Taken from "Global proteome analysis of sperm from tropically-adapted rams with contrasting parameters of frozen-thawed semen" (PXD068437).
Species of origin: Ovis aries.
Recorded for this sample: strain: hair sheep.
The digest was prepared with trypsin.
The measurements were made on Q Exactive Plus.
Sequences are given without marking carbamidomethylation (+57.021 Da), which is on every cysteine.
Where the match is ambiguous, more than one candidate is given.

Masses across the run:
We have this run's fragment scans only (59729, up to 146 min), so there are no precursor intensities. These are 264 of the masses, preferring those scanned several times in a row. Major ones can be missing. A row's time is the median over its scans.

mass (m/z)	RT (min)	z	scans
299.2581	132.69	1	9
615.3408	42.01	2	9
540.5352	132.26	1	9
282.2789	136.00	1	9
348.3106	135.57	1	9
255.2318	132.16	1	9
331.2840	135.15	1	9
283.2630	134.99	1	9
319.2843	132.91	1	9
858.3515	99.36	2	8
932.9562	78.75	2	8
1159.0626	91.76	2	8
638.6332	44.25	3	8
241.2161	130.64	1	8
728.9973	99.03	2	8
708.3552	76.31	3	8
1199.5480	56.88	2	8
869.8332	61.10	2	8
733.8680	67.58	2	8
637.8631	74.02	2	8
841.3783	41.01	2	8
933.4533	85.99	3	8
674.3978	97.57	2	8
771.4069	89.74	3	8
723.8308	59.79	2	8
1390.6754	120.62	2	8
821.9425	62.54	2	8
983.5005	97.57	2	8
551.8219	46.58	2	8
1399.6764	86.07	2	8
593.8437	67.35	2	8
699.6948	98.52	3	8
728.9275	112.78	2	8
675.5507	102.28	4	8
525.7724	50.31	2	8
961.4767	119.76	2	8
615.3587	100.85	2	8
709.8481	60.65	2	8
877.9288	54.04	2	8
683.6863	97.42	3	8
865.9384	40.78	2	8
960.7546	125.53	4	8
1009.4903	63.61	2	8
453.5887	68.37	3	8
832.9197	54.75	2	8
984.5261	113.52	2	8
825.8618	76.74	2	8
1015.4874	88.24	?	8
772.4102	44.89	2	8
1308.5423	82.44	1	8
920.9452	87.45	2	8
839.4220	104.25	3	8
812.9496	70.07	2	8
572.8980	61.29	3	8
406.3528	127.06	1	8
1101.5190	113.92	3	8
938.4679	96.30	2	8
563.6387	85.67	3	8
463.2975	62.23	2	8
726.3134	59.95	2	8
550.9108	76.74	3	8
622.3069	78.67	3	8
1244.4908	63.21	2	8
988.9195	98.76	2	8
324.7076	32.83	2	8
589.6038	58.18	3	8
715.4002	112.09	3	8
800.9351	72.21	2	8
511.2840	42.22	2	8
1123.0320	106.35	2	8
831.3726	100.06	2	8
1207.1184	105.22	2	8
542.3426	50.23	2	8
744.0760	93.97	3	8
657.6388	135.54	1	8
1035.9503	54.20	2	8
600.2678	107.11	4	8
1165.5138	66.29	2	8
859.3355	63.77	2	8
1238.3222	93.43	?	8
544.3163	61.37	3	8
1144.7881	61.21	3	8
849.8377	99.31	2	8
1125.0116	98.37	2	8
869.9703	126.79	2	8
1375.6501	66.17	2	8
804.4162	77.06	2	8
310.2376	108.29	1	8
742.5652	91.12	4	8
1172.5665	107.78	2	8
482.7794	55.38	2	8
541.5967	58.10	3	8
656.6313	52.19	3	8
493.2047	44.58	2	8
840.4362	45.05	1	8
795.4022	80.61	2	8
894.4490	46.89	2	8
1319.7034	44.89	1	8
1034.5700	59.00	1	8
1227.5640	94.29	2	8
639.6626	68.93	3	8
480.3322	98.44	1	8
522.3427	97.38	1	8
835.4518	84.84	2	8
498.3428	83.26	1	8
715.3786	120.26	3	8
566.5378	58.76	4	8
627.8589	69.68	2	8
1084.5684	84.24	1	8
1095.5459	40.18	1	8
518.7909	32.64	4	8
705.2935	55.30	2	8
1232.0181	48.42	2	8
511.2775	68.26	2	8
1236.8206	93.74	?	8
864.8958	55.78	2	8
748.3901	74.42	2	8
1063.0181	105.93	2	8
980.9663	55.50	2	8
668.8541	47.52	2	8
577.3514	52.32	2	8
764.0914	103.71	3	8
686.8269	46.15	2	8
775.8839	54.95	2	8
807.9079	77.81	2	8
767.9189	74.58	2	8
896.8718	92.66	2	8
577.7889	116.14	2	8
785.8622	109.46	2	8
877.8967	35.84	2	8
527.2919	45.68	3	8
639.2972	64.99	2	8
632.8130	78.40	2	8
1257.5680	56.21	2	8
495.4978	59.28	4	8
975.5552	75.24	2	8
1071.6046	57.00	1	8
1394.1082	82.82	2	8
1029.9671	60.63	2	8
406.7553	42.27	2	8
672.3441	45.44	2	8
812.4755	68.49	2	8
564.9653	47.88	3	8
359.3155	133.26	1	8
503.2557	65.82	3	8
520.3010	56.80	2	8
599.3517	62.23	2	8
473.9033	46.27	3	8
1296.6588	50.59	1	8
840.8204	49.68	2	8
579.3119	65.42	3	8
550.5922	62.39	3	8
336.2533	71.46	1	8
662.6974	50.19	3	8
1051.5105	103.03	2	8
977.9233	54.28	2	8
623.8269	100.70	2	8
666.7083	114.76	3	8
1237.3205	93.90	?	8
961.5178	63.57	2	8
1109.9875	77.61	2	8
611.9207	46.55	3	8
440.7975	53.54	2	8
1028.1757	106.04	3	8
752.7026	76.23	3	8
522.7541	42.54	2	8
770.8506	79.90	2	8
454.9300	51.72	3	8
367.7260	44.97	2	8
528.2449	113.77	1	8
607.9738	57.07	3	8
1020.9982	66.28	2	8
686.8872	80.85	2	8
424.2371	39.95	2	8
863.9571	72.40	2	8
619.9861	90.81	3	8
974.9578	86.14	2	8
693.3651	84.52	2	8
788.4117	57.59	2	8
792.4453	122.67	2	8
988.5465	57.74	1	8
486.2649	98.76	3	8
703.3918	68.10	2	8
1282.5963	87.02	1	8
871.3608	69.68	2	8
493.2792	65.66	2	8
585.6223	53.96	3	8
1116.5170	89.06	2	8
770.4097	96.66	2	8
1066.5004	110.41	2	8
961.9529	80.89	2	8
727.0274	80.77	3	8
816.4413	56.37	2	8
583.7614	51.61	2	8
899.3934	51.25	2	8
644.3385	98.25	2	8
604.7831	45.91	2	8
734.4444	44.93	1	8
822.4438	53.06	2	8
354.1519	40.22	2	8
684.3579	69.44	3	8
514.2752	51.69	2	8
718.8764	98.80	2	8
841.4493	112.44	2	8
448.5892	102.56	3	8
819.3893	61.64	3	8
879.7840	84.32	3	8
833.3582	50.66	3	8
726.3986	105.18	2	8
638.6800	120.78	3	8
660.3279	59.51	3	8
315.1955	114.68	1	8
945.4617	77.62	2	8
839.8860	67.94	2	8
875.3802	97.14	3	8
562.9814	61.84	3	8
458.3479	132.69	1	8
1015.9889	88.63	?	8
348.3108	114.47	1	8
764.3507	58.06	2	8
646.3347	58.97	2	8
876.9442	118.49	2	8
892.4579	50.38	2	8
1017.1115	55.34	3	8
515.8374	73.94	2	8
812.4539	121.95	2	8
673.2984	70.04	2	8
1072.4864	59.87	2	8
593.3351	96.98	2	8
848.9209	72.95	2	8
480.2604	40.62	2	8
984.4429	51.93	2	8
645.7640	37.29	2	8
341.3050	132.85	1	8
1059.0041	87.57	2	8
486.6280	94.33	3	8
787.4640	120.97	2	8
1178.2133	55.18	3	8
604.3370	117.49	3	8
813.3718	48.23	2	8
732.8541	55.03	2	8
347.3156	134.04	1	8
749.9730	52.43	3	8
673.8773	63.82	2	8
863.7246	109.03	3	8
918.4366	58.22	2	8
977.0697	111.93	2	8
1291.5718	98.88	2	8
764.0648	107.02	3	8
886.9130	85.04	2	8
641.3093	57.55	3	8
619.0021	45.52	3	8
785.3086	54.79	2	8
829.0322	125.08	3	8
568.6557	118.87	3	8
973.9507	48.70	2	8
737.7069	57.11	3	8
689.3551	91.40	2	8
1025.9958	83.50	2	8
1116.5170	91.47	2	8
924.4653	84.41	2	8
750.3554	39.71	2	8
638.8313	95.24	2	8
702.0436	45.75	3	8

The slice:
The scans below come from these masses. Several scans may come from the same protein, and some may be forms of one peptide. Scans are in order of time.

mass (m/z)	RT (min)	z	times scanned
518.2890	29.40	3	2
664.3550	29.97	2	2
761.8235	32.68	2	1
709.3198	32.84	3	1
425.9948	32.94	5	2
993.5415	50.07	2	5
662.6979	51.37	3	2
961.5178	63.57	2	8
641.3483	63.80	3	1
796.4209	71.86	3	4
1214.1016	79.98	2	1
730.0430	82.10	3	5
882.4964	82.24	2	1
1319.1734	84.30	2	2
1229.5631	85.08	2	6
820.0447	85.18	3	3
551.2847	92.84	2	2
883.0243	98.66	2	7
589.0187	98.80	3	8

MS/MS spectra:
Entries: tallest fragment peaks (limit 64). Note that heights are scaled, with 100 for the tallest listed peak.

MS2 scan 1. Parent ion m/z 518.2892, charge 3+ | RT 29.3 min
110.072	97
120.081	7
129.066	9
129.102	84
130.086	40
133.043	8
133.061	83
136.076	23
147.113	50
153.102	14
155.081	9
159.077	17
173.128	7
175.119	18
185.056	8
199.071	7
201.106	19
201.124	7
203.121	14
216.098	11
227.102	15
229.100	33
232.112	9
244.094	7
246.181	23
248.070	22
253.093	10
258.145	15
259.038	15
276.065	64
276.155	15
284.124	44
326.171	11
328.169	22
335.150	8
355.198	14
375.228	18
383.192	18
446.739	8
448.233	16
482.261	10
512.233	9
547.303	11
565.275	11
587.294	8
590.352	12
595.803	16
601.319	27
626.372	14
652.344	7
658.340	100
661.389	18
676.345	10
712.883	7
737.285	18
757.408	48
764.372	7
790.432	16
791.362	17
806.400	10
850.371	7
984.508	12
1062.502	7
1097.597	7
Ranking:
1) KPMVLGHEASGTVVK 0.99
Source protein: Sorbitol dehydrogenase (JEQ12_018293, A0A6P3E7V9)
Interpreted peaks: 110.072 -> imm. H; 129.102 -> y1-H2O; 130.086 -> y1-NH3; 147.113 -> y1; 173.128 -> y3(2+); 216.098 -> int(ASG); 246.181 -> y2; 258.145 -> int(GTV); 328.169 -> int(PMV); 446.739 -> b8(2+); 482.261 -> b9(2+); 590.352 -> y6; 595.803 -> b12-H2O(2+); 626.372 -> b6; 661.389 -> y7; 712.883 -> y14(2+); 790.432 -> y8; 984.508 -> y10; 1097.597 -> y11
Likely also present: DCVGPEVEK, 2+, precursor 516.74. Ions: 276.065 -> b2; 276.155 -> y2; 375.228 -> y3; 601.319 -> y5; 658.340 -> y6; 757.408 -> y7

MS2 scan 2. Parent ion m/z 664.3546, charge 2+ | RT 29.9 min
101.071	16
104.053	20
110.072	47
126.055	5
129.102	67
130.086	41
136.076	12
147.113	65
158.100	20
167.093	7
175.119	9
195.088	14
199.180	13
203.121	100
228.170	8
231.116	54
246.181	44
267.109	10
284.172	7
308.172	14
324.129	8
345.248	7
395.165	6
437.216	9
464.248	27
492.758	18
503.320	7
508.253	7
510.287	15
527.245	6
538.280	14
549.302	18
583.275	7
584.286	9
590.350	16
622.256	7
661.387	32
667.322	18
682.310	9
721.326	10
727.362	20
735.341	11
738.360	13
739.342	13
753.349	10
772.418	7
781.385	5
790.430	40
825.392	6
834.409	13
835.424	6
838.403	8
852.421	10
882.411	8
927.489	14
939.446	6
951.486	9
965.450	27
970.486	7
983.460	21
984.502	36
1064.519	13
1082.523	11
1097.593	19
Against scan 1, the neutral mass is about 225.15 Da lighter. Recurring here: that scan's y1, y2, y6, y7, y8, y10 and y11.
Ranking:
1) MVLGHEASGTVVK 0.99
Source protein: Sorbitol dehydrogenase (JEQ12_018293, A0A6P3E7V9)
Interpreted peaks: 104.053 -> imm. M; 110.072 -> imm. H; 129.102 -> y1-H2O; 130.086 -> y1-NH3; 147.113 -> y1; 167.093 -> int(GH-CO); 195.088 -> int(GH); 203.121 -> a2; 228.170 -> y2-H2O; 231.116 -> b2; 246.181 -> y2; 267.109 -> int(HE); 308.172 -> int(LGH); 324.129 -> int(GHE); 345.248 -> y3; 395.165 -> int(GHEA); 437.216 -> int(LGHE); 464.248 -> y9(2+); 492.758 -> y10(2+); 503.320 -> y5; 510.287 -> a5; 538.280 -> b5; 549.302 -> y11(2+); 590.350 -> y6; 661.387 -> y7; 667.322 -> b6; 738.360 -> b7; 772.418 -> y8-H2O; 790.430 -> y8; 825.392 -> b8; 882.411 -> b9; 927.489 -> y9; 965.450 -> b10-H2O; 983.460 -> b10; 984.502 -> y10; 1064.519 -> b11-H2O; 1082.523 -> b11; 1097.593 -> y11

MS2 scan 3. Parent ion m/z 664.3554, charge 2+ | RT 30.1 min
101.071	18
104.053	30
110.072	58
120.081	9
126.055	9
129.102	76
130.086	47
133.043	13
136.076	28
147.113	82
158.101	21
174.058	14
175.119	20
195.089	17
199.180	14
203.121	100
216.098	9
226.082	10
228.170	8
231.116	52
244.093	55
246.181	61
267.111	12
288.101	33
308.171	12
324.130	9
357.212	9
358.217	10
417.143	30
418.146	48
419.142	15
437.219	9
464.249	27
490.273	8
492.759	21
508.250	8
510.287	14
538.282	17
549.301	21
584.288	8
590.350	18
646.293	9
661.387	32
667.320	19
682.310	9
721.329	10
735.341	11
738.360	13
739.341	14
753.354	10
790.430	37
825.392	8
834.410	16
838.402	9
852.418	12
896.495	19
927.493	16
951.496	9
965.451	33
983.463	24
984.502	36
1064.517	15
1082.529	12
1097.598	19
Same precursor as scan 2 and at about the same time. Shared peaks include that scan's y7, y8, y9, y9(2+), y10, y10(2+), y11 and y11(2+).
Ranking:
1) MVLGHEASGTVVK 0.99
Source protein: Sorbitol dehydrogenase (JEQ12_018293, A0A6P3E7V9)
Interpreted peaks: 104.053 -> imm. M; 110.072 -> imm. H; 129.102 -> y1-H2O; 130.086 -> y1-NH3; 147.113 -> y1; 195.089 -> int(GH); 203.121 -> a2; 216.098 -> int(ASG); 228.170 -> y2-H2O; 231.116 -> b2; 246.181 -> y2; 267.111 -> int(HE); 308.171 -> int(LGH); 324.130 -> int(GHE); 357.212 -> int(GTVV); 464.249 -> y9(2+); 492.759 -> y10(2+); 510.287 -> a5; 538.282 -> b5; 549.301 -> y11(2+); 590.350 -> y6; 661.387 -> y7; 667.320 -> b6; 738.360 -> b7; 790.430 -> y8; 825.392 -> b8; 927.493 -> y9; 965.451 -> b10-H2O; 983.463 -> b10; 984.502 -> y10; 1064.517 -> b11-H2O; 1082.529 -> b11; 1097.598 -> y11

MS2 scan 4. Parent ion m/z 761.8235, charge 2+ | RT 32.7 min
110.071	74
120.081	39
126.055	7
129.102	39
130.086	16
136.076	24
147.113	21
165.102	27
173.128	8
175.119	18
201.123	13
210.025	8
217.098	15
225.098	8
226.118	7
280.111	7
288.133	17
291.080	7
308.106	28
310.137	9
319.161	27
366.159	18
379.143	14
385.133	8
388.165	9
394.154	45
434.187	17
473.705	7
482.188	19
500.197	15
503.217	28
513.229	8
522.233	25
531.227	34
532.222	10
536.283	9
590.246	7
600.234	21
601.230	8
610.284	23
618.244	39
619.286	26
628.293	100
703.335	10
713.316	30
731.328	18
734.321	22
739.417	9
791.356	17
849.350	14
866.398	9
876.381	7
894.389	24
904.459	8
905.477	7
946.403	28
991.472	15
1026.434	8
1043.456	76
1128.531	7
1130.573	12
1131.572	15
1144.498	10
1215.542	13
Ranking:
1) FCATPPDDGNLCR 0.99
Source protein: Sorbitol dehydrogenase (JEQ12_018293, A0A6P3E7V9)
Interpreted peaks: 120.081 -> imm. F; 175.119 -> y1; 280.111 -> a2; 308.106 -> b2; 310.137 -> int(PPD); 379.143 -> b3; 385.133 -> int(PDDG); 388.165 -> int(NLC); 473.705 -> y8(2+); 482.188 -> int(PPDDG); 513.229 -> y9-H2O(2+); 522.233 -> y9(2+); 734.321 -> y6; 849.350 -> y7; 946.403 -> y8; 1026.434 -> y9-NH3; 1043.456 -> y9; 1144.498 -> y10; 1215.542 -> y11

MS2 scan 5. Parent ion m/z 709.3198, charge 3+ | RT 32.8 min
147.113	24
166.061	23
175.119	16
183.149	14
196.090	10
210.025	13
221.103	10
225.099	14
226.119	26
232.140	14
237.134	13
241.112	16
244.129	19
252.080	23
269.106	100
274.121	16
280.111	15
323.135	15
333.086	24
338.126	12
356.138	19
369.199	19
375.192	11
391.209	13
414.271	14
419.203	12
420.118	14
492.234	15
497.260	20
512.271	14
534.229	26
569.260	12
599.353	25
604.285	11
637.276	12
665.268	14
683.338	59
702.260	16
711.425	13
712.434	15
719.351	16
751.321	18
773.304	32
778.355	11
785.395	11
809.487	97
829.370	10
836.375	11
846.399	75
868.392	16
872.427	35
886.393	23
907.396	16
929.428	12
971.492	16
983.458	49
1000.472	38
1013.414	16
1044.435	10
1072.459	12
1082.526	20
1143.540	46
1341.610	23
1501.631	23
Ranking:
1) MHSVGICGSDVHYWQHGR 0.99
Source protein: Sorbitol dehydrogenase (JEQ12_018293, A0A6P3E7V9)
Interpreted peaks: 175.119 -> y1; 226.119 -> int(SVG-H2O); 232.140 -> y2; 241.112 -> a2; 244.129 -> int(SVG); 269.106 -> b2; 338.126 -> b3-H2O; 356.138 -> b3; 369.199 -> y3; 420.118 -> int(CGSD); 492.234 -> y7(2+); 497.260 -> y4; 683.338 -> y5; 751.321 -> y12(2+); 829.370 -> y6-NH3; 836.375 -> y14(2+); 846.399 -> y6; 929.428 -> y16(2+); 983.458 -> y7; 1044.435 -> b10; 1082.526 -> y8; 1341.610 -> y11; 1501.631 -> y12
Likely also present: LCGDVSWSHVEK, 2+, precursor 708.83. Ions: 147.113 -> y1; 274.121 -> b2; 785.395 -> y6; 872.427 -> y7; 971.492 -> y8; 1143.540 -> y10

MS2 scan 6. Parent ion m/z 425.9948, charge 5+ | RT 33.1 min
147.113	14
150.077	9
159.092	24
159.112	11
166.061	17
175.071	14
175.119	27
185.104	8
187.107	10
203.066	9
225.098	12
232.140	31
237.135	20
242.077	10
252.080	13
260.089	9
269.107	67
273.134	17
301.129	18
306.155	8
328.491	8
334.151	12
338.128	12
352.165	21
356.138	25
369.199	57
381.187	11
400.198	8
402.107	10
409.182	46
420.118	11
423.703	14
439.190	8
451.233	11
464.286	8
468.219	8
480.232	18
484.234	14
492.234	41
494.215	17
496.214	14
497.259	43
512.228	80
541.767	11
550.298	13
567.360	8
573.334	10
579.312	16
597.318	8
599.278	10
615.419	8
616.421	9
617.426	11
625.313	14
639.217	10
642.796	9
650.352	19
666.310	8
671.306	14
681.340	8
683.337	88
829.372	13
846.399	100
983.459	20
Same neutral mass as scan 5, at another charge and at about the same time. Recurring here: that scan's y1, y2, y3, y4, y5, y6, y7 and y7(2+).
Ranking:
1) MHSVGICGSDVHYWQHGR 0.99
Source protein: Sorbitol dehydrogenase (JEQ12_018293, A0A6P3E7V9)
Interpreted peaks: 159.092 -> imm. W; 159.112 -> int(SV-CO); 175.071 -> int(SD-CO); 175.119 -> y1; 185.104 -> y3(2+); 187.107 -> int(SV); 203.066 -> int(SD); 225.098 -> int(HS); 232.140 -> y2; 237.135 -> int(VH); 242.077 -> int(GSD-H2O); 260.089 -> int(GSD); 269.107 -> b2; 273.134 -> int(HY-CO); 301.129 -> int(HY); 328.491 -> y7(3+); 338.128 -> b3-H2O; 356.138 -> b3; 369.199 -> y3; 381.187 -> int(HSVG); 400.198 -> int(VHY); 420.118 -> int(CGSD); 423.703 -> y6(2+); 439.190 -> int(SDVH); 480.232 -> y4-NH3; 484.234 -> a5; 492.234 -> y7(2+); 494.215 -> b5-H2O; 497.259 -> y4; 512.228 -> b5; 541.767 -> y8(2+); 597.318 -> a6; 599.278 -> y9(2+); 625.313 -> b6; 642.796 -> y10(2+); 666.310 -> y5-NH3; 671.306 -> y11(2+); 683.337 -> y5; 829.372 -> y6-NH3; 846.399 -> y6; 983.459 -> y7

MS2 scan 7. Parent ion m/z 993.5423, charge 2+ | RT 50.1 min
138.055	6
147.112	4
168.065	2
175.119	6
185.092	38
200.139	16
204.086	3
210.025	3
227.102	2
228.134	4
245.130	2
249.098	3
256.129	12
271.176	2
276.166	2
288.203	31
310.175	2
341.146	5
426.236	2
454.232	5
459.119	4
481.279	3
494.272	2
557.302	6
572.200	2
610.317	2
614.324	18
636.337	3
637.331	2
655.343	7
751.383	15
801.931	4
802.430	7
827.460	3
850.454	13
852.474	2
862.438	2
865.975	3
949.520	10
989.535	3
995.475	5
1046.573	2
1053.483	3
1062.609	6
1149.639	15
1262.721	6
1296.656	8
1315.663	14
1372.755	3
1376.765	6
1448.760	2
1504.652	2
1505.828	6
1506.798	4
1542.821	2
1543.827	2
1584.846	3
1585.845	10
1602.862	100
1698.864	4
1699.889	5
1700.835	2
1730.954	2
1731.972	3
Ranking:
1) (+42.01)-AAAKPENLSLVVHGPGDLR 0.99
Source protein: Sorbitol dehydrogenase (JEQ12_018293, A0A6P3E7V9)
Interpreted peaks: 175.119 -> y1; 185.092 -> b2; 200.139 -> int(AK); 227.102 -> int(PE); 228.134 -> a3; 256.129 -> b3; 271.176 -> y2-NH3; 288.203 -> y2; 341.146 -> int(PEN); 426.236 -> int(AKPE); 454.232 -> b9-NH3(2+); 481.279 -> b5; 557.302 -> y5; 610.317 -> b6; 614.324 -> y6; 751.383 -> y7; 801.931 -> y15(2+); 850.454 -> y8; 865.975 -> y16(2+); 949.520 -> y9; 1062.609 -> y10; 1149.639 -> y11; 1262.721 -> y12; 1372.755 -> b13; 1376.765 -> y13; 1584.846 -> y15-H2O; 1585.845 -> y15-NH3; 1602.862 -> y15; 1698.864 -> b17; 1730.954 -> y16; 1731.972 -> y16+i

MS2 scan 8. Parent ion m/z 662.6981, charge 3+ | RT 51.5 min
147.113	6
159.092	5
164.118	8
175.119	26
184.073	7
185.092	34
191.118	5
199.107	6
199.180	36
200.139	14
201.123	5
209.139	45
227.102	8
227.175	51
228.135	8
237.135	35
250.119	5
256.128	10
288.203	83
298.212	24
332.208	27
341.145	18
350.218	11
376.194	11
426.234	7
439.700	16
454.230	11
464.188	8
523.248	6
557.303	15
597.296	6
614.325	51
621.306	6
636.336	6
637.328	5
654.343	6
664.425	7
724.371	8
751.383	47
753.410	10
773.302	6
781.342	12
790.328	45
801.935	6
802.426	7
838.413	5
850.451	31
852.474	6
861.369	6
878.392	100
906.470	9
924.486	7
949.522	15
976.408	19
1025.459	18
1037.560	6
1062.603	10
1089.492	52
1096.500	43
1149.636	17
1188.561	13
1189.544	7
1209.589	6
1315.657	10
The same neutral mass as scan 7, in a different charge state. Shared peaks include scan 7's y5, y6, y7, y8, y9, y10, y11 and y15(2+).
Ranking:
1) (+42.01)-AAAKPENLSLVVHGPGDLR 0.99
Source protein: Sorbitol dehydrogenase (JEQ12_018293, A0A6P3E7V9)
Interpreted peaks: 175.119 -> y1; 185.092 -> b2; 228.135 -> a3; 256.128 -> b3; 288.203 -> y2; 341.145 -> int(PEN); 376.194 -> y7(2+); 426.234 -> int(AKPE); 454.230 -> b9-NH3(2+); 557.303 -> y5; 597.296 -> y6-NH3; 614.325 -> y6; 654.343 -> int(PENLSL); 751.383 -> y7; 753.410 -> y14(2+); 801.935 -> y15(2+); 850.451 -> y8; 924.486 -> b9; 949.522 -> y9; 1037.560 -> b10; 1062.603 -> y10; 1149.636 -> y11

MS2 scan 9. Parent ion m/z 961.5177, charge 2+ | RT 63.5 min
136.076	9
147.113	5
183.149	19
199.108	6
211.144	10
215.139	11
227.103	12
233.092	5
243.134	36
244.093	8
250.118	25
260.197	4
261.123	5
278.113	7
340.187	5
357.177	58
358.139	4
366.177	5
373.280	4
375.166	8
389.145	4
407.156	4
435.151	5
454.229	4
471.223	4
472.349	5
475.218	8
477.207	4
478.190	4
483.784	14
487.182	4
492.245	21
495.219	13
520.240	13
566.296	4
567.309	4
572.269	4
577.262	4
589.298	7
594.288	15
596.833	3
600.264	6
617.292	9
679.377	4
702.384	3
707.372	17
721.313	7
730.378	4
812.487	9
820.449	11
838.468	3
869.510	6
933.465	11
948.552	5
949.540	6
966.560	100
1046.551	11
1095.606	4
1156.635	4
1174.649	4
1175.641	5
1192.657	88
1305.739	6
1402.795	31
Ranking:
1) LENYPIPEPGPNEVLLK 0.99
Source protein: Sorbitol dehydrogenase (JEQ12_018293, A0A6P3E7V9)
Interpreted peaks: 136.076 -> imm. Y; 147.113 -> y1; 183.149 -> int(PI-CO); 199.108 -> int(PE-CO); 211.144 -> int(PI); 215.139 -> a2; 227.103 -> int(PE); 243.134 -> b2; 244.093 -> int(EN); 250.118 -> int(NY-CO); 260.197 -> y2; 261.123 -> int(YP); 278.113 -> int(NY); 340.187 -> int(IPE); 357.177 -> b3; 366.177 -> int(PGPN); 373.280 -> y3; 375.166 -> int(NYP); 389.145 -> int(ENY-H2O); 407.156 -> int(ENY); 472.349 -> y4; 483.784 -> y9(2+); 492.245 -> a4; 495.219 -> int(PGPNE); 520.240 -> b4; 589.298 -> a5; 594.288 -> int(PGPNEV); 596.833 -> y11(2+); 600.264 -> b5-NH3; 617.292 -> b5; 702.384 -> a6; 730.378 -> b6; 812.487 -> y7; 869.510 -> y8; 948.552 -> y9-H2O; 949.540 -> y9-NH3; 966.560 -> y9; 1095.606 -> y10; 1174.649 -> y11-H2O; 1175.641 -> y11-NH3; 1192.657 -> y11; 1305.739 -> y12; 1402.795 -> y13

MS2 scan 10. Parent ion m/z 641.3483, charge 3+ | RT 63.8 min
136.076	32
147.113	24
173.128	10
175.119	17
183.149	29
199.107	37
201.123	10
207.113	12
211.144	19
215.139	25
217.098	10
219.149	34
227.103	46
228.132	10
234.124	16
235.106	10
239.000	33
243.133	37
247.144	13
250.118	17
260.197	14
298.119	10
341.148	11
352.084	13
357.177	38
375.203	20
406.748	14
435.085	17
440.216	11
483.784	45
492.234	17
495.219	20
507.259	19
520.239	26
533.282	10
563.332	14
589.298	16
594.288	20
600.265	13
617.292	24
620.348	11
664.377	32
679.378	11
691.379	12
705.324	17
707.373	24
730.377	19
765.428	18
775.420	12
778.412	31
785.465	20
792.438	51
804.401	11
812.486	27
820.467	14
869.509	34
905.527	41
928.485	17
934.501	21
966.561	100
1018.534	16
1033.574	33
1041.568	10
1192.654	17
Same neutral mass as scan 9, at another charge and at about the same time. Shared peaks include that scan's b6, y1, y2, y7, y8, y9, y9(2+) and y11.
Ranking:
1) LENYPIPEPGPNEVLLK 0.99
Source protein: Sorbitol dehydrogenase (JEQ12_018293, A0A6P3E7V9)
Interpreted peaks: 136.076 -> imm. Y; 147.113 -> y1; 215.139 -> a2; 243.133 -> b2; 260.197 -> y2; 341.148 -> int(PNE); 357.177 -> b3; 406.748 -> y7(2+); 440.216 -> int(PNEV); 483.784 -> y9(2+); 495.219 -> int(PGPNE); 520.239 -> b4; 589.298 -> a5; 594.288 -> int(PGPNEV); 600.265 -> b5-NH3; 617.292 -> b5; 730.377 -> b6; 812.486 -> y7; 869.509 -> y8; 966.561 -> y9; 1192.654 -> y11
Likely also present: FVQLQTAFGLR, 2+, precursor 640.36. Ions: 175.119 -> y1; 247.144 -> b2; 375.203 -> b3; 563.332 -> y5; 664.377 -> y6; 792.438 -> y7; 1033.574 -> y9

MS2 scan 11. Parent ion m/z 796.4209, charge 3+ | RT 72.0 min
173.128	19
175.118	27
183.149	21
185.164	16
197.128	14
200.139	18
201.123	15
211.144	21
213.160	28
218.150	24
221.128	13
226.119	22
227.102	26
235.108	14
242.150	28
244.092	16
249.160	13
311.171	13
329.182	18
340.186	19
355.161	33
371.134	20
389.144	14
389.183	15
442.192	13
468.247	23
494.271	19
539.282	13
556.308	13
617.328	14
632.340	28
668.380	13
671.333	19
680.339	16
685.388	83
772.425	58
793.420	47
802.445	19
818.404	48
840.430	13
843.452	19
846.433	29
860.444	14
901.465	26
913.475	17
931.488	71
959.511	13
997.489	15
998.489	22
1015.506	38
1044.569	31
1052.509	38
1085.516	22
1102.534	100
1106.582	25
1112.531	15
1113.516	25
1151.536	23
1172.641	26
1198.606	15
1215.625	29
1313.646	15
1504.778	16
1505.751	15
Ranking:
1) AKEVGADFILQISNESPQEIAK 0.99
Source protein: Sorbitol dehydrogenase (JEQ12_018293, A0A6P3E7V9)
Interpreted peaks: 200.139 -> b2; 201.123 -> y2-NH3; 218.150 -> y2; 226.119 -> int(PQ); 242.150 -> int(LQ); 244.092 -> int(NE); 311.171 -> b3-H2O; 329.182 -> b3; 355.161 -> int(PQE); 442.192 -> int(ESPQ); 468.247 -> b5-NH3; 539.282 -> b6-NH3; 556.308 -> b6; 671.333 -> b7; 685.388 -> y6; 772.425 -> y7; 818.404 -> b8; 901.465 -> y8; 913.475 -> b9-H2O; 931.488 -> b9; 997.489 -> y9-H2O; 998.489 -> y9-NH3; 1015.506 -> y9; 1044.569 -> b10; 1085.516 -> y10-NH3; 1102.534 -> y10; 1172.641 -> b11; 1198.606 -> y11-NH3; 1215.625 -> y11

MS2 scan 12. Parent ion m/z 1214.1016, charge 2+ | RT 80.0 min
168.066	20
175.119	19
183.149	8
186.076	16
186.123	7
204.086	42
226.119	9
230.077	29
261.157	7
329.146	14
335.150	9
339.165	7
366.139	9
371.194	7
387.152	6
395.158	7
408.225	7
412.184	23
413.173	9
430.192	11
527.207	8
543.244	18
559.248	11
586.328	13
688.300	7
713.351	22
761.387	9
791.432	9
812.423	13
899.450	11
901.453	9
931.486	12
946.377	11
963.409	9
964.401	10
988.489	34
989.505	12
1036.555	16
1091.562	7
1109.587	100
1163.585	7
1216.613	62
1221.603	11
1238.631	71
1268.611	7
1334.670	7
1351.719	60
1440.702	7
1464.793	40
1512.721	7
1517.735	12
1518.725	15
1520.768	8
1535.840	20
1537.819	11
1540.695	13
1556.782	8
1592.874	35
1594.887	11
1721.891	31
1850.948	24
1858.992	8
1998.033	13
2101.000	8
Ranking:
1) DNVTFEEGALIEPLSVGIHACR 0.99
Source protein: Sorbitol dehydrogenase (JEQ12_018293, A0A6P3E7V9)
Interpreted peaks: 175.119 -> y1; 230.077 -> b2; 329.146 -> b3; 335.150 -> y2; 371.194 -> int(EGAL); 387.152 -> int(EEGA); 412.184 -> b4-H2O; 413.173 -> b4-NH3; 430.192 -> b4; 543.244 -> y4; 559.248 -> b5-H2O; 688.300 -> b6-H2O; 713.351 -> y6; 812.423 -> y7; 899.450 -> y8; 946.377 -> b9-NH3; 963.409 -> b9; 1091.562 -> y10-H2O; 1109.587 -> y10; 1221.603 -> y11-NH3; 1238.631 -> y11; 1334.670 -> y12-NH3; 1351.719 -> y12; 1464.793 -> y13; 1535.840 -> y14; 1592.874 -> y15; 1721.891 -> y16; 1850.948 -> y17; 1998.033 -> y18

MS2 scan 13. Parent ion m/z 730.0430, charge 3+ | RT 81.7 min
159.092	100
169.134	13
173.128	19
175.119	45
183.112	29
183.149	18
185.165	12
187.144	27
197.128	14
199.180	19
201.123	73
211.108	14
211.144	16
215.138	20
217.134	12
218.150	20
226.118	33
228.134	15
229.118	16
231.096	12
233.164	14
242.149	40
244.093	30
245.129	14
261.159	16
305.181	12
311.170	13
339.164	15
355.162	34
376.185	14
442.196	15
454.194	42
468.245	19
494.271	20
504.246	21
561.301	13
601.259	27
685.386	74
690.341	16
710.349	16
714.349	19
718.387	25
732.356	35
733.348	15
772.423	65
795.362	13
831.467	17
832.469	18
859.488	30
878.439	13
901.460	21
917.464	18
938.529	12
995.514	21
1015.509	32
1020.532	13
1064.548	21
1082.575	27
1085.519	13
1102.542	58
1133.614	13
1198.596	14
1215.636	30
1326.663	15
Compared with scan 11, the neutral mass is about 199.13 Da lighter. Recurring here: that scan's y2, y6, y7, y8, y9, y10 and y11. Moved by the same mass: scan 11's b9 to 732.356 (b7 here).
Ranking:
1) EVGADFILQISNESPQEIAK 0.90
Source protein: Sorbitol dehydrogenase (JEQ12_018293, A0A6P3E7V9)
Interpreted peaks: 201.123 -> a2; 211.108 -> b2-H2O; 218.150 -> y2; 228.134 -> int(VGA); 229.118 -> b2; 244.093 -> int(GAD); 339.164 -> b4-H2O; 355.162 -> int(PQE); 376.185 -> int(DFI); 442.196 -> int(ESPQ); 454.194 -> b5-H2O; 468.245 -> int(PQEI); 601.259 -> b6-H2O; 685.386 -> y6; 714.349 -> b7-H2O; 732.356 -> b7; 772.423 -> y7; 901.460 -> y8; 1015.509 -> y9; 1085.519 -> y10-NH3; 1102.542 -> y10; 1198.596 -> y11-NH3; 1215.636 -> y11; 1326.663 -> y12-NH3

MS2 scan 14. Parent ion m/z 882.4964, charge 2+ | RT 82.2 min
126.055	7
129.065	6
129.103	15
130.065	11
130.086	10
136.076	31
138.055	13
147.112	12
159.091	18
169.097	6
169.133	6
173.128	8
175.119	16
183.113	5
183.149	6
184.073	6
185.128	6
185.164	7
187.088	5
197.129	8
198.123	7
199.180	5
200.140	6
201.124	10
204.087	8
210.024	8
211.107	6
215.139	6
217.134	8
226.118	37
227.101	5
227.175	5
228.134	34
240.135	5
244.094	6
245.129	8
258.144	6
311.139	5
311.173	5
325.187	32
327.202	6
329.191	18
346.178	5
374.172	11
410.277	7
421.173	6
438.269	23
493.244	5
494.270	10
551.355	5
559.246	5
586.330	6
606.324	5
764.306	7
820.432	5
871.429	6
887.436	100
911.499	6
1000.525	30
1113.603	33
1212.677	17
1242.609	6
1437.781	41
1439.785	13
Ranking:
1) LNVPQVLLPFGQEPGR 0.99
Source protein: Nucleoporin 210 like (NUP210L, A0AC11D017)
Interpreted peaks: 175.119 -> y1; 200.140 -> a2; 211.107 -> b2-NH3; 228.134 -> b2; 311.173 -> int(NVP); 325.187 -> int(VPQ); 327.202 -> b3; 329.191 -> y3; 438.269 -> int(PQVL); 551.355 -> int(PQVLL); 887.436 -> y8; 1000.525 -> y9; 1113.603 -> y10; 1212.677 -> y11; 1437.781 -> y13

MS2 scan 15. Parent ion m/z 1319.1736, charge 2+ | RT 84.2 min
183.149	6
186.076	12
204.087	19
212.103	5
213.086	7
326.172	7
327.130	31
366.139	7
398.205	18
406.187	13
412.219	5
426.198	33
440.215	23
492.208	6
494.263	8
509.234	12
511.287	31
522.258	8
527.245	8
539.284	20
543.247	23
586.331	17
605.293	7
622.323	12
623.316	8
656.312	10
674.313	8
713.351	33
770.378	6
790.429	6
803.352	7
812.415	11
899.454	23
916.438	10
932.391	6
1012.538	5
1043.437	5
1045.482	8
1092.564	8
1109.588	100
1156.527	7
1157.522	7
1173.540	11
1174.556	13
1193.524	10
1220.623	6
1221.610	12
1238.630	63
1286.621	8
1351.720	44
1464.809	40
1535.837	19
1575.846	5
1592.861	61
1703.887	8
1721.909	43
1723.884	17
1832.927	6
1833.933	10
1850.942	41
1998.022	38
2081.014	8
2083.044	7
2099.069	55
Against scan 12, this peptide measures about 210.14 Da heavier. Shared peaks include that scan's y11, y12, y13, y14, y15, y16, y17 and y18. Moved by the same mass: that scan's b2 to 440.215 (b4 here), b3 to 539.284 (b5 here), b9 to 1173.540 (b11 here).
Ranking:
1) LPDNVTFEEGALIEPLSVGIHACR 0.99
Source protein: Sorbitol dehydrogenase (JEQ12_018293, A0A6P3E7V9)
Interpreted peaks: 183.149 -> a2; 213.086 -> int(PD); 326.172 -> b3; 327.130 -> int(PDN); 406.187 -> y3; 412.219 -> a4; 426.198 -> int(PDNV); 440.215 -> b4; 511.287 -> a5; 522.258 -> b5-NH3; 527.245 -> int(PDNVT); 539.284 -> b5; 543.247 -> y4; 622.323 -> b6-H2O; 674.313 -> int(PDNVTF); 713.351 -> y6; 770.378 -> b7-NH3; 812.415 -> y7; 899.454 -> y8; 916.438 -> b8; 1012.538 -> y9; 1045.482 -> b9; 1092.564 -> y10-NH3; 1109.588 -> y10; 1156.527 -> b11-NH3; 1157.522 -> b11-NH3+i; 1173.540 -> b11; 1220.623 -> y11-H2O; 1221.610 -> y11-NH3; 1238.630 -> y11; 1286.621 -> b12; 1351.720 -> y12; 1464.809 -> y13; 1535.837 -> y14; 1575.846 -> y15-NH3; 1592.861 -> y15; 1703.887 -> y16-H2O; 1721.909 -> y16; 1832.927 -> y17-H2O; 1833.933 -> y17-NH3; 1850.942 -> y17; 1998.022 -> y18; 2099.069 -> y19

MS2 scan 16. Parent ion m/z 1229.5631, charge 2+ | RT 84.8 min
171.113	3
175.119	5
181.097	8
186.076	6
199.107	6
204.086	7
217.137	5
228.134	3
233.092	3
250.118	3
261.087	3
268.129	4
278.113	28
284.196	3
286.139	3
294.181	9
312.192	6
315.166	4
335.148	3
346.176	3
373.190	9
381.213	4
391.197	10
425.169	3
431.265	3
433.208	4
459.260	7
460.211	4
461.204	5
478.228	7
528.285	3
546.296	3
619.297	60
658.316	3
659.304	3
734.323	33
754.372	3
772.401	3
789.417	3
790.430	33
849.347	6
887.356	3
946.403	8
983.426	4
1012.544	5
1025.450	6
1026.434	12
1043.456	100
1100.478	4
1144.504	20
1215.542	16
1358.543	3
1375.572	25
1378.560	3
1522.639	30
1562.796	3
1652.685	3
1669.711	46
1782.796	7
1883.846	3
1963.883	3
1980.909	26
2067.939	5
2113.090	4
Relative to scan 4, this peptide measures about 935.48 Da heavier. Recurring here: scan 4's y1, y6, y7, y8, y9, y10 and y11.
Ranking:
1) YNLSPTIFFCATPPDDGNLCR 0.99
Source protein: Sorbitol dehydrogenase (JEQ12_018293, A0A6P3E7V9)
Interpreted peaks: 171.113 -> int(PT-CO); 175.119 -> y1; 181.097 -> int(PT-H2O); 199.107 -> int(PT); 228.134 -> int(NL); 250.118 -> a2; 261.087 -> b2-NH3; 268.129 -> int(SPT-H2O); 278.113 -> b2; 286.139 -> int(SPT); 294.181 -> int(PTI-H2O); 312.192 -> int(PTI); 315.166 -> int(NLS); 335.148 -> y2; 373.190 -> b3-H2O; 391.197 -> b3; 425.169 -> int(PPDD); 459.260 -> int(PTIF); 461.204 -> b4-NH3; 478.228 -> b4; 619.297 -> y5; 658.316 -> b6-H2O; 659.304 -> b6-NH3; 734.323 -> y6; 789.417 -> b7; 849.347 -> y7; 946.403 -> y8; 1025.450 -> y9-H2O; 1026.434 -> y9-NH3; 1043.456 -> y9; 1144.504 -> y10; 1215.542 -> y11; 1358.543 -> y12-NH3; 1375.572 -> y12; 1522.639 -> y13; 1652.685 -> y14-NH3; 1669.711 -> y14; 1782.796 -> y15; 1883.846 -> y16; 1980.909 -> y17; 2067.939 -> y18

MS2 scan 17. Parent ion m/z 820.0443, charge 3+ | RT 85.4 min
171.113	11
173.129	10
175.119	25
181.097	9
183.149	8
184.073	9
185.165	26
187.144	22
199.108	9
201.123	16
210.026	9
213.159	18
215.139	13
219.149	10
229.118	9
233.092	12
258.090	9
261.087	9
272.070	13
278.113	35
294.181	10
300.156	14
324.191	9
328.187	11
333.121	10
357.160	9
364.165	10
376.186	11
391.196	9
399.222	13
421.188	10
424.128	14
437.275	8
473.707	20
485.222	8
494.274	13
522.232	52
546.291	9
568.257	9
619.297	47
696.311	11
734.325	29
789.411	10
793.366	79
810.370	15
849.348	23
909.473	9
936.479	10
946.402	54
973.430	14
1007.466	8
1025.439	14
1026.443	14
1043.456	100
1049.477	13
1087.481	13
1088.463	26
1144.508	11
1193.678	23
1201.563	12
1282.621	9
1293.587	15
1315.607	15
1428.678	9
Same neutral mass as scan 16, in a different charge state. The peaks in common include that scan's b7, y1, y5, y6, y7, y8, y9 and y10.
Ranking:
1) YNLSPTIFFCATPPDDGNLCR 0.99
Source protein: Sorbitol dehydrogenase (JEQ12_018293, A0A6P3E7V9)
Interpreted peaks: 171.113 -> int(PT-CO); 173.129 -> int(LS-CO); 175.119 -> y1; 181.097 -> int(PT-H2O); 187.144 -> int(TI-CO); 199.108 -> int(PT); 201.123 -> int(LS); 215.139 -> int(TI); 261.087 -> b2-NH3; 278.113 -> b2; 333.121 -> int(CAT); 391.196 -> b3; 399.222 -> int(LSPT); 473.707 -> y8(2+); 522.232 -> y9(2+); 568.257 -> int(IFFC); 619.297 -> y5; 734.325 -> y6; 789.411 -> b7; 849.348 -> y7; 936.479 -> b8; 946.402 -> y8; 1025.439 -> y9-H2O; 1026.443 -> y9-H2O+i; 1043.456 -> y9; 1144.508 -> y10

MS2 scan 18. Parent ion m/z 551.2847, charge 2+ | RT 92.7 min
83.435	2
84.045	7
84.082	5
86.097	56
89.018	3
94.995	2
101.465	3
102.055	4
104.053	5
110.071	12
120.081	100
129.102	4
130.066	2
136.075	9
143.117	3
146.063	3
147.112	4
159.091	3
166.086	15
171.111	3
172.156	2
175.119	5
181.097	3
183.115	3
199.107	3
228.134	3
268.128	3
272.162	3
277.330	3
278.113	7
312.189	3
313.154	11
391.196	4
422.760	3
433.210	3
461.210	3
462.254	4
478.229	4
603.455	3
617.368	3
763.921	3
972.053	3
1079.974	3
Relative to scan 16, the neutral mass is about 1356.56 Da lighter. The peaks in common include that scan's b2, b3 and b4. Shifted by that mass: that scan's y13 to 166.086 (y1 here), y14 to 313.154 (y2 here).
Ranking:
1) YNLSPTIFF 0.98
Source protein: Sorbitol dehydrogenase (JEQ12_018293, A0A6P3E7V9)
Interpreted peaks: 86.097 -> imm. L/I; 120.081 -> imm. F; 136.075 -> imm. Y; 166.086 -> y1; 171.111 -> int(PT-CO); 181.097 -> int(PT-H2O); 199.107 -> int(PT); 228.134 -> int(NL); 278.113 -> b2; 312.189 -> int(PTI); 313.154 -> y2; 391.196 -> b3; 478.229 -> b4

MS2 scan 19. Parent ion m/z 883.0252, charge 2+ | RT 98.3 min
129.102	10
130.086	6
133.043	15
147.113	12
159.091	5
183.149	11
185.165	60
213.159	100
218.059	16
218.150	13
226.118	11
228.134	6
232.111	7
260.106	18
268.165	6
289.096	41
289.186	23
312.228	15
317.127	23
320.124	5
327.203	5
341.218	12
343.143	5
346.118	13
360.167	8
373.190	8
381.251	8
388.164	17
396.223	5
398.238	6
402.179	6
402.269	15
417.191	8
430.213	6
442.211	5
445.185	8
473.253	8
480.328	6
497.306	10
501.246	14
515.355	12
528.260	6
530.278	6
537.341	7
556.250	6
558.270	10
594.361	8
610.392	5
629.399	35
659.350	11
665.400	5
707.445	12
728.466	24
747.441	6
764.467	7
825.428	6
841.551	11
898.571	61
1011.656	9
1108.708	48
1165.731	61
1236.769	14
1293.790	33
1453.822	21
Ranking:
1) VLVCGAGPIGLVNLLAAK 0.99
Source protein: Sorbitol dehydrogenase (JEQ12_018293, A0A6P3E7V9)
Interpreted peaks: 129.102 -> y1-H2O; 130.086 -> y1-NH3; 133.043 -> imm. C(cam); 147.113 -> y1; 185.165 -> a2; 213.159 -> b2; 218.059 -> int(CG); 218.150 -> y2; 226.118 -> int(AGP); 228.134 -> int(NL); 232.111 -> int(VC-CO); 260.106 -> int(VC); 268.165 -> int(GPI); 289.096 -> int(CGA); 289.186 -> y3; 312.228 -> b3; 317.127 -> int(VCG); 327.203 -> int(LVN); 341.218 -> int(NLL); 346.118 -> int(CGAG); 373.190 -> int(LVC); 381.251 -> int(PIGL); 388.164 -> int(VCGA); 402.269 -> y4; 430.213 -> int(LVCG); 515.355 -> y5; 594.361 -> int(PIGLVN); 629.399 -> y6; 728.466 -> y7; 841.551 -> y8; 898.571 -> y9; 1011.656 -> y10; 1108.708 -> y11; 1165.731 -> y12; 1236.769 -> y13; 1293.790 -> y14; 1453.822 -> y15

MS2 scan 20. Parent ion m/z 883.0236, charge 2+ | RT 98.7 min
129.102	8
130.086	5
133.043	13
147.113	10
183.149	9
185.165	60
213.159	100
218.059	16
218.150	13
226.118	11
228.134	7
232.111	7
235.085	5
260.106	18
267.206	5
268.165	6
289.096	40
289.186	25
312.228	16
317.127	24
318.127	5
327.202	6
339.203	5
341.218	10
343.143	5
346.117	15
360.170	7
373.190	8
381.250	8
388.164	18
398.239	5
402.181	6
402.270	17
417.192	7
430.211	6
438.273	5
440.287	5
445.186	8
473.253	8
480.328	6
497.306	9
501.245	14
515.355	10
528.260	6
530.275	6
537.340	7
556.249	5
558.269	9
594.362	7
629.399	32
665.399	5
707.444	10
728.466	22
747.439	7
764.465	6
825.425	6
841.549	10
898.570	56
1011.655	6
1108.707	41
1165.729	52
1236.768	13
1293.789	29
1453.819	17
Same precursor as scan 19 and at about the same time. Recurring here: that scan's y8, y9, y10, y11, y12, y13, y14 and y15.
Ranking:
1) VLVCGAGPIGLVNLLAAK 0.99
Source protein: Sorbitol dehydrogenase (JEQ12_018293, A0A6P3E7V9)
Interpreted peaks: 129.102 -> y1-H2O; 130.086 -> y1-NH3; 133.043 -> imm. C(cam); 147.113 -> y1; 185.165 -> a2; 213.159 -> b2; 218.059 -> int(CG); 218.150 -> y2; 226.118 -> int(AGP); 228.134 -> int(NL); 232.111 -> int(VC-CO); 260.106 -> int(VC); 268.165 -> int(GPI); 289.096 -> int(CGA); 289.186 -> y3; 312.228 -> b3; 317.127 -> int(VCG); 327.202 -> int(LVN); 339.203 -> int(AGPI); 341.218 -> int(NLL); 346.117 -> int(CGAG); 373.190 -> int(LVC); 381.250 -> int(PIGL); 388.164 -> int(VCGA); 402.270 -> y4; 430.211 -> int(LVCG); 440.287 -> int(LVNL); 515.355 -> y5; 594.362 -> int(PIGLVN); 629.399 -> y6; 728.466 -> y7; 841.549 -> y8; 898.570 -> y9; 1011.655 -> y10; 1108.707 -> y11; 1165.729 -> y12; 1236.768 -> y13; 1293.789 -> y14; 1453.819 -> y15

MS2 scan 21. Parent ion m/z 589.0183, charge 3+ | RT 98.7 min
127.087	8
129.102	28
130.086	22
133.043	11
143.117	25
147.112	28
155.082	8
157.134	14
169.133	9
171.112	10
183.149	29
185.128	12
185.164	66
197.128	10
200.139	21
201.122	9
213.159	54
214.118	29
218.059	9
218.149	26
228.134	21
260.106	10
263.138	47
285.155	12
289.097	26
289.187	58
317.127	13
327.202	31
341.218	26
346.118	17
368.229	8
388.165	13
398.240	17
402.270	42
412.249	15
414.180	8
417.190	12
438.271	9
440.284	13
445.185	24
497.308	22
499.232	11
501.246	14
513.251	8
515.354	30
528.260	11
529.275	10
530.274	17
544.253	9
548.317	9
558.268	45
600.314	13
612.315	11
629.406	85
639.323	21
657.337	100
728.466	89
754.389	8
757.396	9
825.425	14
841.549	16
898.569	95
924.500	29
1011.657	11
Same neutral mass as scan 20, in a different charge state and at about the same time. Recurring here: scan 20's y2, y3, y4, y5, y7, y8, y9 and y10.
Ranking:
1) VLVCGAGPIGLVNLLAAK 0.99
Source protein: Sorbitol dehydrogenase (JEQ12_018293, A0A6P3E7V9)
Interpreted peaks: 127.087 -> int(GP-CO); 129.102 -> y1-H2O; 130.086 -> y1-NH3; 133.043 -> imm. C(cam); 143.117 -> int(IG-CO); 147.112 -> y1; 155.082 -> int(GP); 157.134 -> int(LA-CO); 171.112 -> int(IG); 185.128 -> int(LA); 185.164 -> a2; 200.139 -> y2-H2O; 201.122 -> y2-NH3; 213.159 -> b2; 214.118 -> int(VN); 218.059 -> int(CG); 218.149 -> y2; 228.134 -> int(NL); 260.106 -> int(VC); 289.097 -> int(CGA); 289.187 -> y3; 317.127 -> int(VCG); 327.202 -> int(LVN); 341.218 -> int(NLL); 346.118 -> int(CGAG); 388.165 -> int(VCGA); 402.270 -> y4; 440.284 -> int(LVNL); 515.354 -> y5; 529.275 -> b5; 600.314 -> b6; 639.323 -> b7-H2O; 657.337 -> b7; 728.466 -> y7; 754.389 -> b8; 841.549 -> y8; 898.569 -> y9; 924.500 -> b10; 1011.657 -> y10

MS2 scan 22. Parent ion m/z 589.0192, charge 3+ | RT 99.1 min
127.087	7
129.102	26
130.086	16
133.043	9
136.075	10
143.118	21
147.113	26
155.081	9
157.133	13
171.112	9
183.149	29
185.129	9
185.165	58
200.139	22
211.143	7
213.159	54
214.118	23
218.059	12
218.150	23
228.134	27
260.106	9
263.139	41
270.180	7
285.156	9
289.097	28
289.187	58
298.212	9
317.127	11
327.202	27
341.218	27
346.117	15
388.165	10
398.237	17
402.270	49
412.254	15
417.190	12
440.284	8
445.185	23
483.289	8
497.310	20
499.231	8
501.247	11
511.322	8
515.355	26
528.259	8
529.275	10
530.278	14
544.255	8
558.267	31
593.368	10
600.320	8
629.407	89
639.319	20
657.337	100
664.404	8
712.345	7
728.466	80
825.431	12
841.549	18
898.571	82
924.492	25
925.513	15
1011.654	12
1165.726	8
Same neutral mass as scan 19, at another charge. The peaks in common include that scan's y3, y4, y5, y7, y8, y9, y10 and y12.
Ranking:
1) VLVCGAGPIGLVNLLAAK 0.99
Source protein: Sorbitol dehydrogenase (JEQ12_018293, A0A6P3E7V9)
Interpreted peaks: 127.087 -> int(GP-CO); 129.102 -> y1-H2O; 130.086 -> y1-NH3; 133.043 -> imm. C(cam); 143.118 -> int(IG-CO); 147.113 -> y1; 155.081 -> int(GP); 157.133 -> int(LA-CO); 171.112 -> int(IG); 183.149 -> int(PI-CO); 185.129 -> int(LA); 185.165 -> a2; 200.139 -> y2-H2O; 211.143 -> int(PI); 213.159 -> b2; 214.118 -> int(VN); 218.059 -> int(CG); 218.150 -> y2; 228.134 -> int(NL); 260.106 -> int(VC); 270.180 -> int(GLV); 289.097 -> int(CGA); 289.187 -> y3; 298.212 -> int(LLA); 317.127 -> int(VCG); 327.202 -> int(LVN); 341.218 -> int(NLL); 346.117 -> int(CGAG); 388.165 -> int(VCGA); 402.270 -> y4; 412.254 -> int(NLLA); 440.284 -> int(LVNL); 515.355 -> y5; 529.275 -> b5; 600.320 -> b6; 657.337 -> b7; 728.466 -> y7; 841.549 -> y8; 898.571 -> y9; 924.492 -> b10; 1011.654 -> y10; 1165.726 -> y12

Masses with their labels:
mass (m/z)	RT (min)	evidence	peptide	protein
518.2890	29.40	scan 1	KPMVLGHEASGTVVK	Sorbitol dehydrogenase (A0A6P3E7V9)
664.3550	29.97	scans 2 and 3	MVLGHEASGTVVK	Sorbitol dehydrogenase (A0A6P3E7V9)
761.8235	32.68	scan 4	FCATPPDDGNLCR	Sorbitol dehydrogenase (A0A6P3E7V9)
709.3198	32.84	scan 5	MHSVGICGSDVHYWQHGR	Sorbitol dehydrogenase (A0A6P3E7V9)
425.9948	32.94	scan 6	MHSVGICGSDVHYWQHGR	Sorbitol dehydrogenase (A0A6P3E7V9)
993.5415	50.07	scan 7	(+42.01)-AAAKPENLSLVVHGPGDLR	Sorbitol dehydrogenase (A0A6P3E7V9)
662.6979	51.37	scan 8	(+42.01)-AAAKPENLSLVVHGPGDLR	Sorbitol dehydrogenase (A0A6P3E7V9)
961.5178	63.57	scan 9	LENYPIPEPGPNEVLLK	Sorbitol dehydrogenase (A0A6P3E7V9)
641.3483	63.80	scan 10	LENYPIPEPGPNEVLLK	Sorbitol dehydrogenase (A0A6P3E7V9)
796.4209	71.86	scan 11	AKEVGADFILQISNESPQEIAK	Sorbitol dehydrogenase (A0A6P3E7V9)
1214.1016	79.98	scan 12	DNVTFEEGALIEPLSVGIHACR	Sorbitol dehydrogenase (A0A6P3E7V9)
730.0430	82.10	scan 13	EVGADFILQISNESPQEIAK	Sorbitol dehydrogenase (A0A6P3E7V9)
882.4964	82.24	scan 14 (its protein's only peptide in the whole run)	LNVPQVLLPFGQEPGR	NUP210L (rests on one peptide)
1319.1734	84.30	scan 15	LPDNVTFEEGALIEPLSVGIHACR	Sorbitol dehydrogenase (A0A6P3E7V9)
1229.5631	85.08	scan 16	YNLSPTIFFCATPPDDGNLCR	Sorbitol dehydrogenase (A0A6P3E7V9)
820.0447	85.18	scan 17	YNLSPTIFFCATPPDDGNLCR	Sorbitol dehydrogenase (A0A6P3E7V9)
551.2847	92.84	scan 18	YNLSPTIFF	Sorbitol dehydrogenase (A0A6P3E7V9)
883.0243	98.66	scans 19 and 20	VLVCGAGPIGLVNLLAAK	Sorbitol dehydrogenase (A0A6P3E7V9)
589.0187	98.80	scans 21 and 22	VLVCGAGPIGLVNLLAAK	Sorbitol dehydrogenase (A0A6P3E7V9)

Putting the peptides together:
- Scans 1, 2, 3, 4, 5, 6, 7, 8, 9, 10, 11, 12, 13, 15, 16, 17, 18, 19, 20, 21 and 22: 13 peptides of Sorbitol dehydrogenase (JEQ12_018293, A0A6P3E7V9). These scans cover residues 2-55, 63-77, 110-130, 142-165, 175-192 and 212-233 of its 356 residues.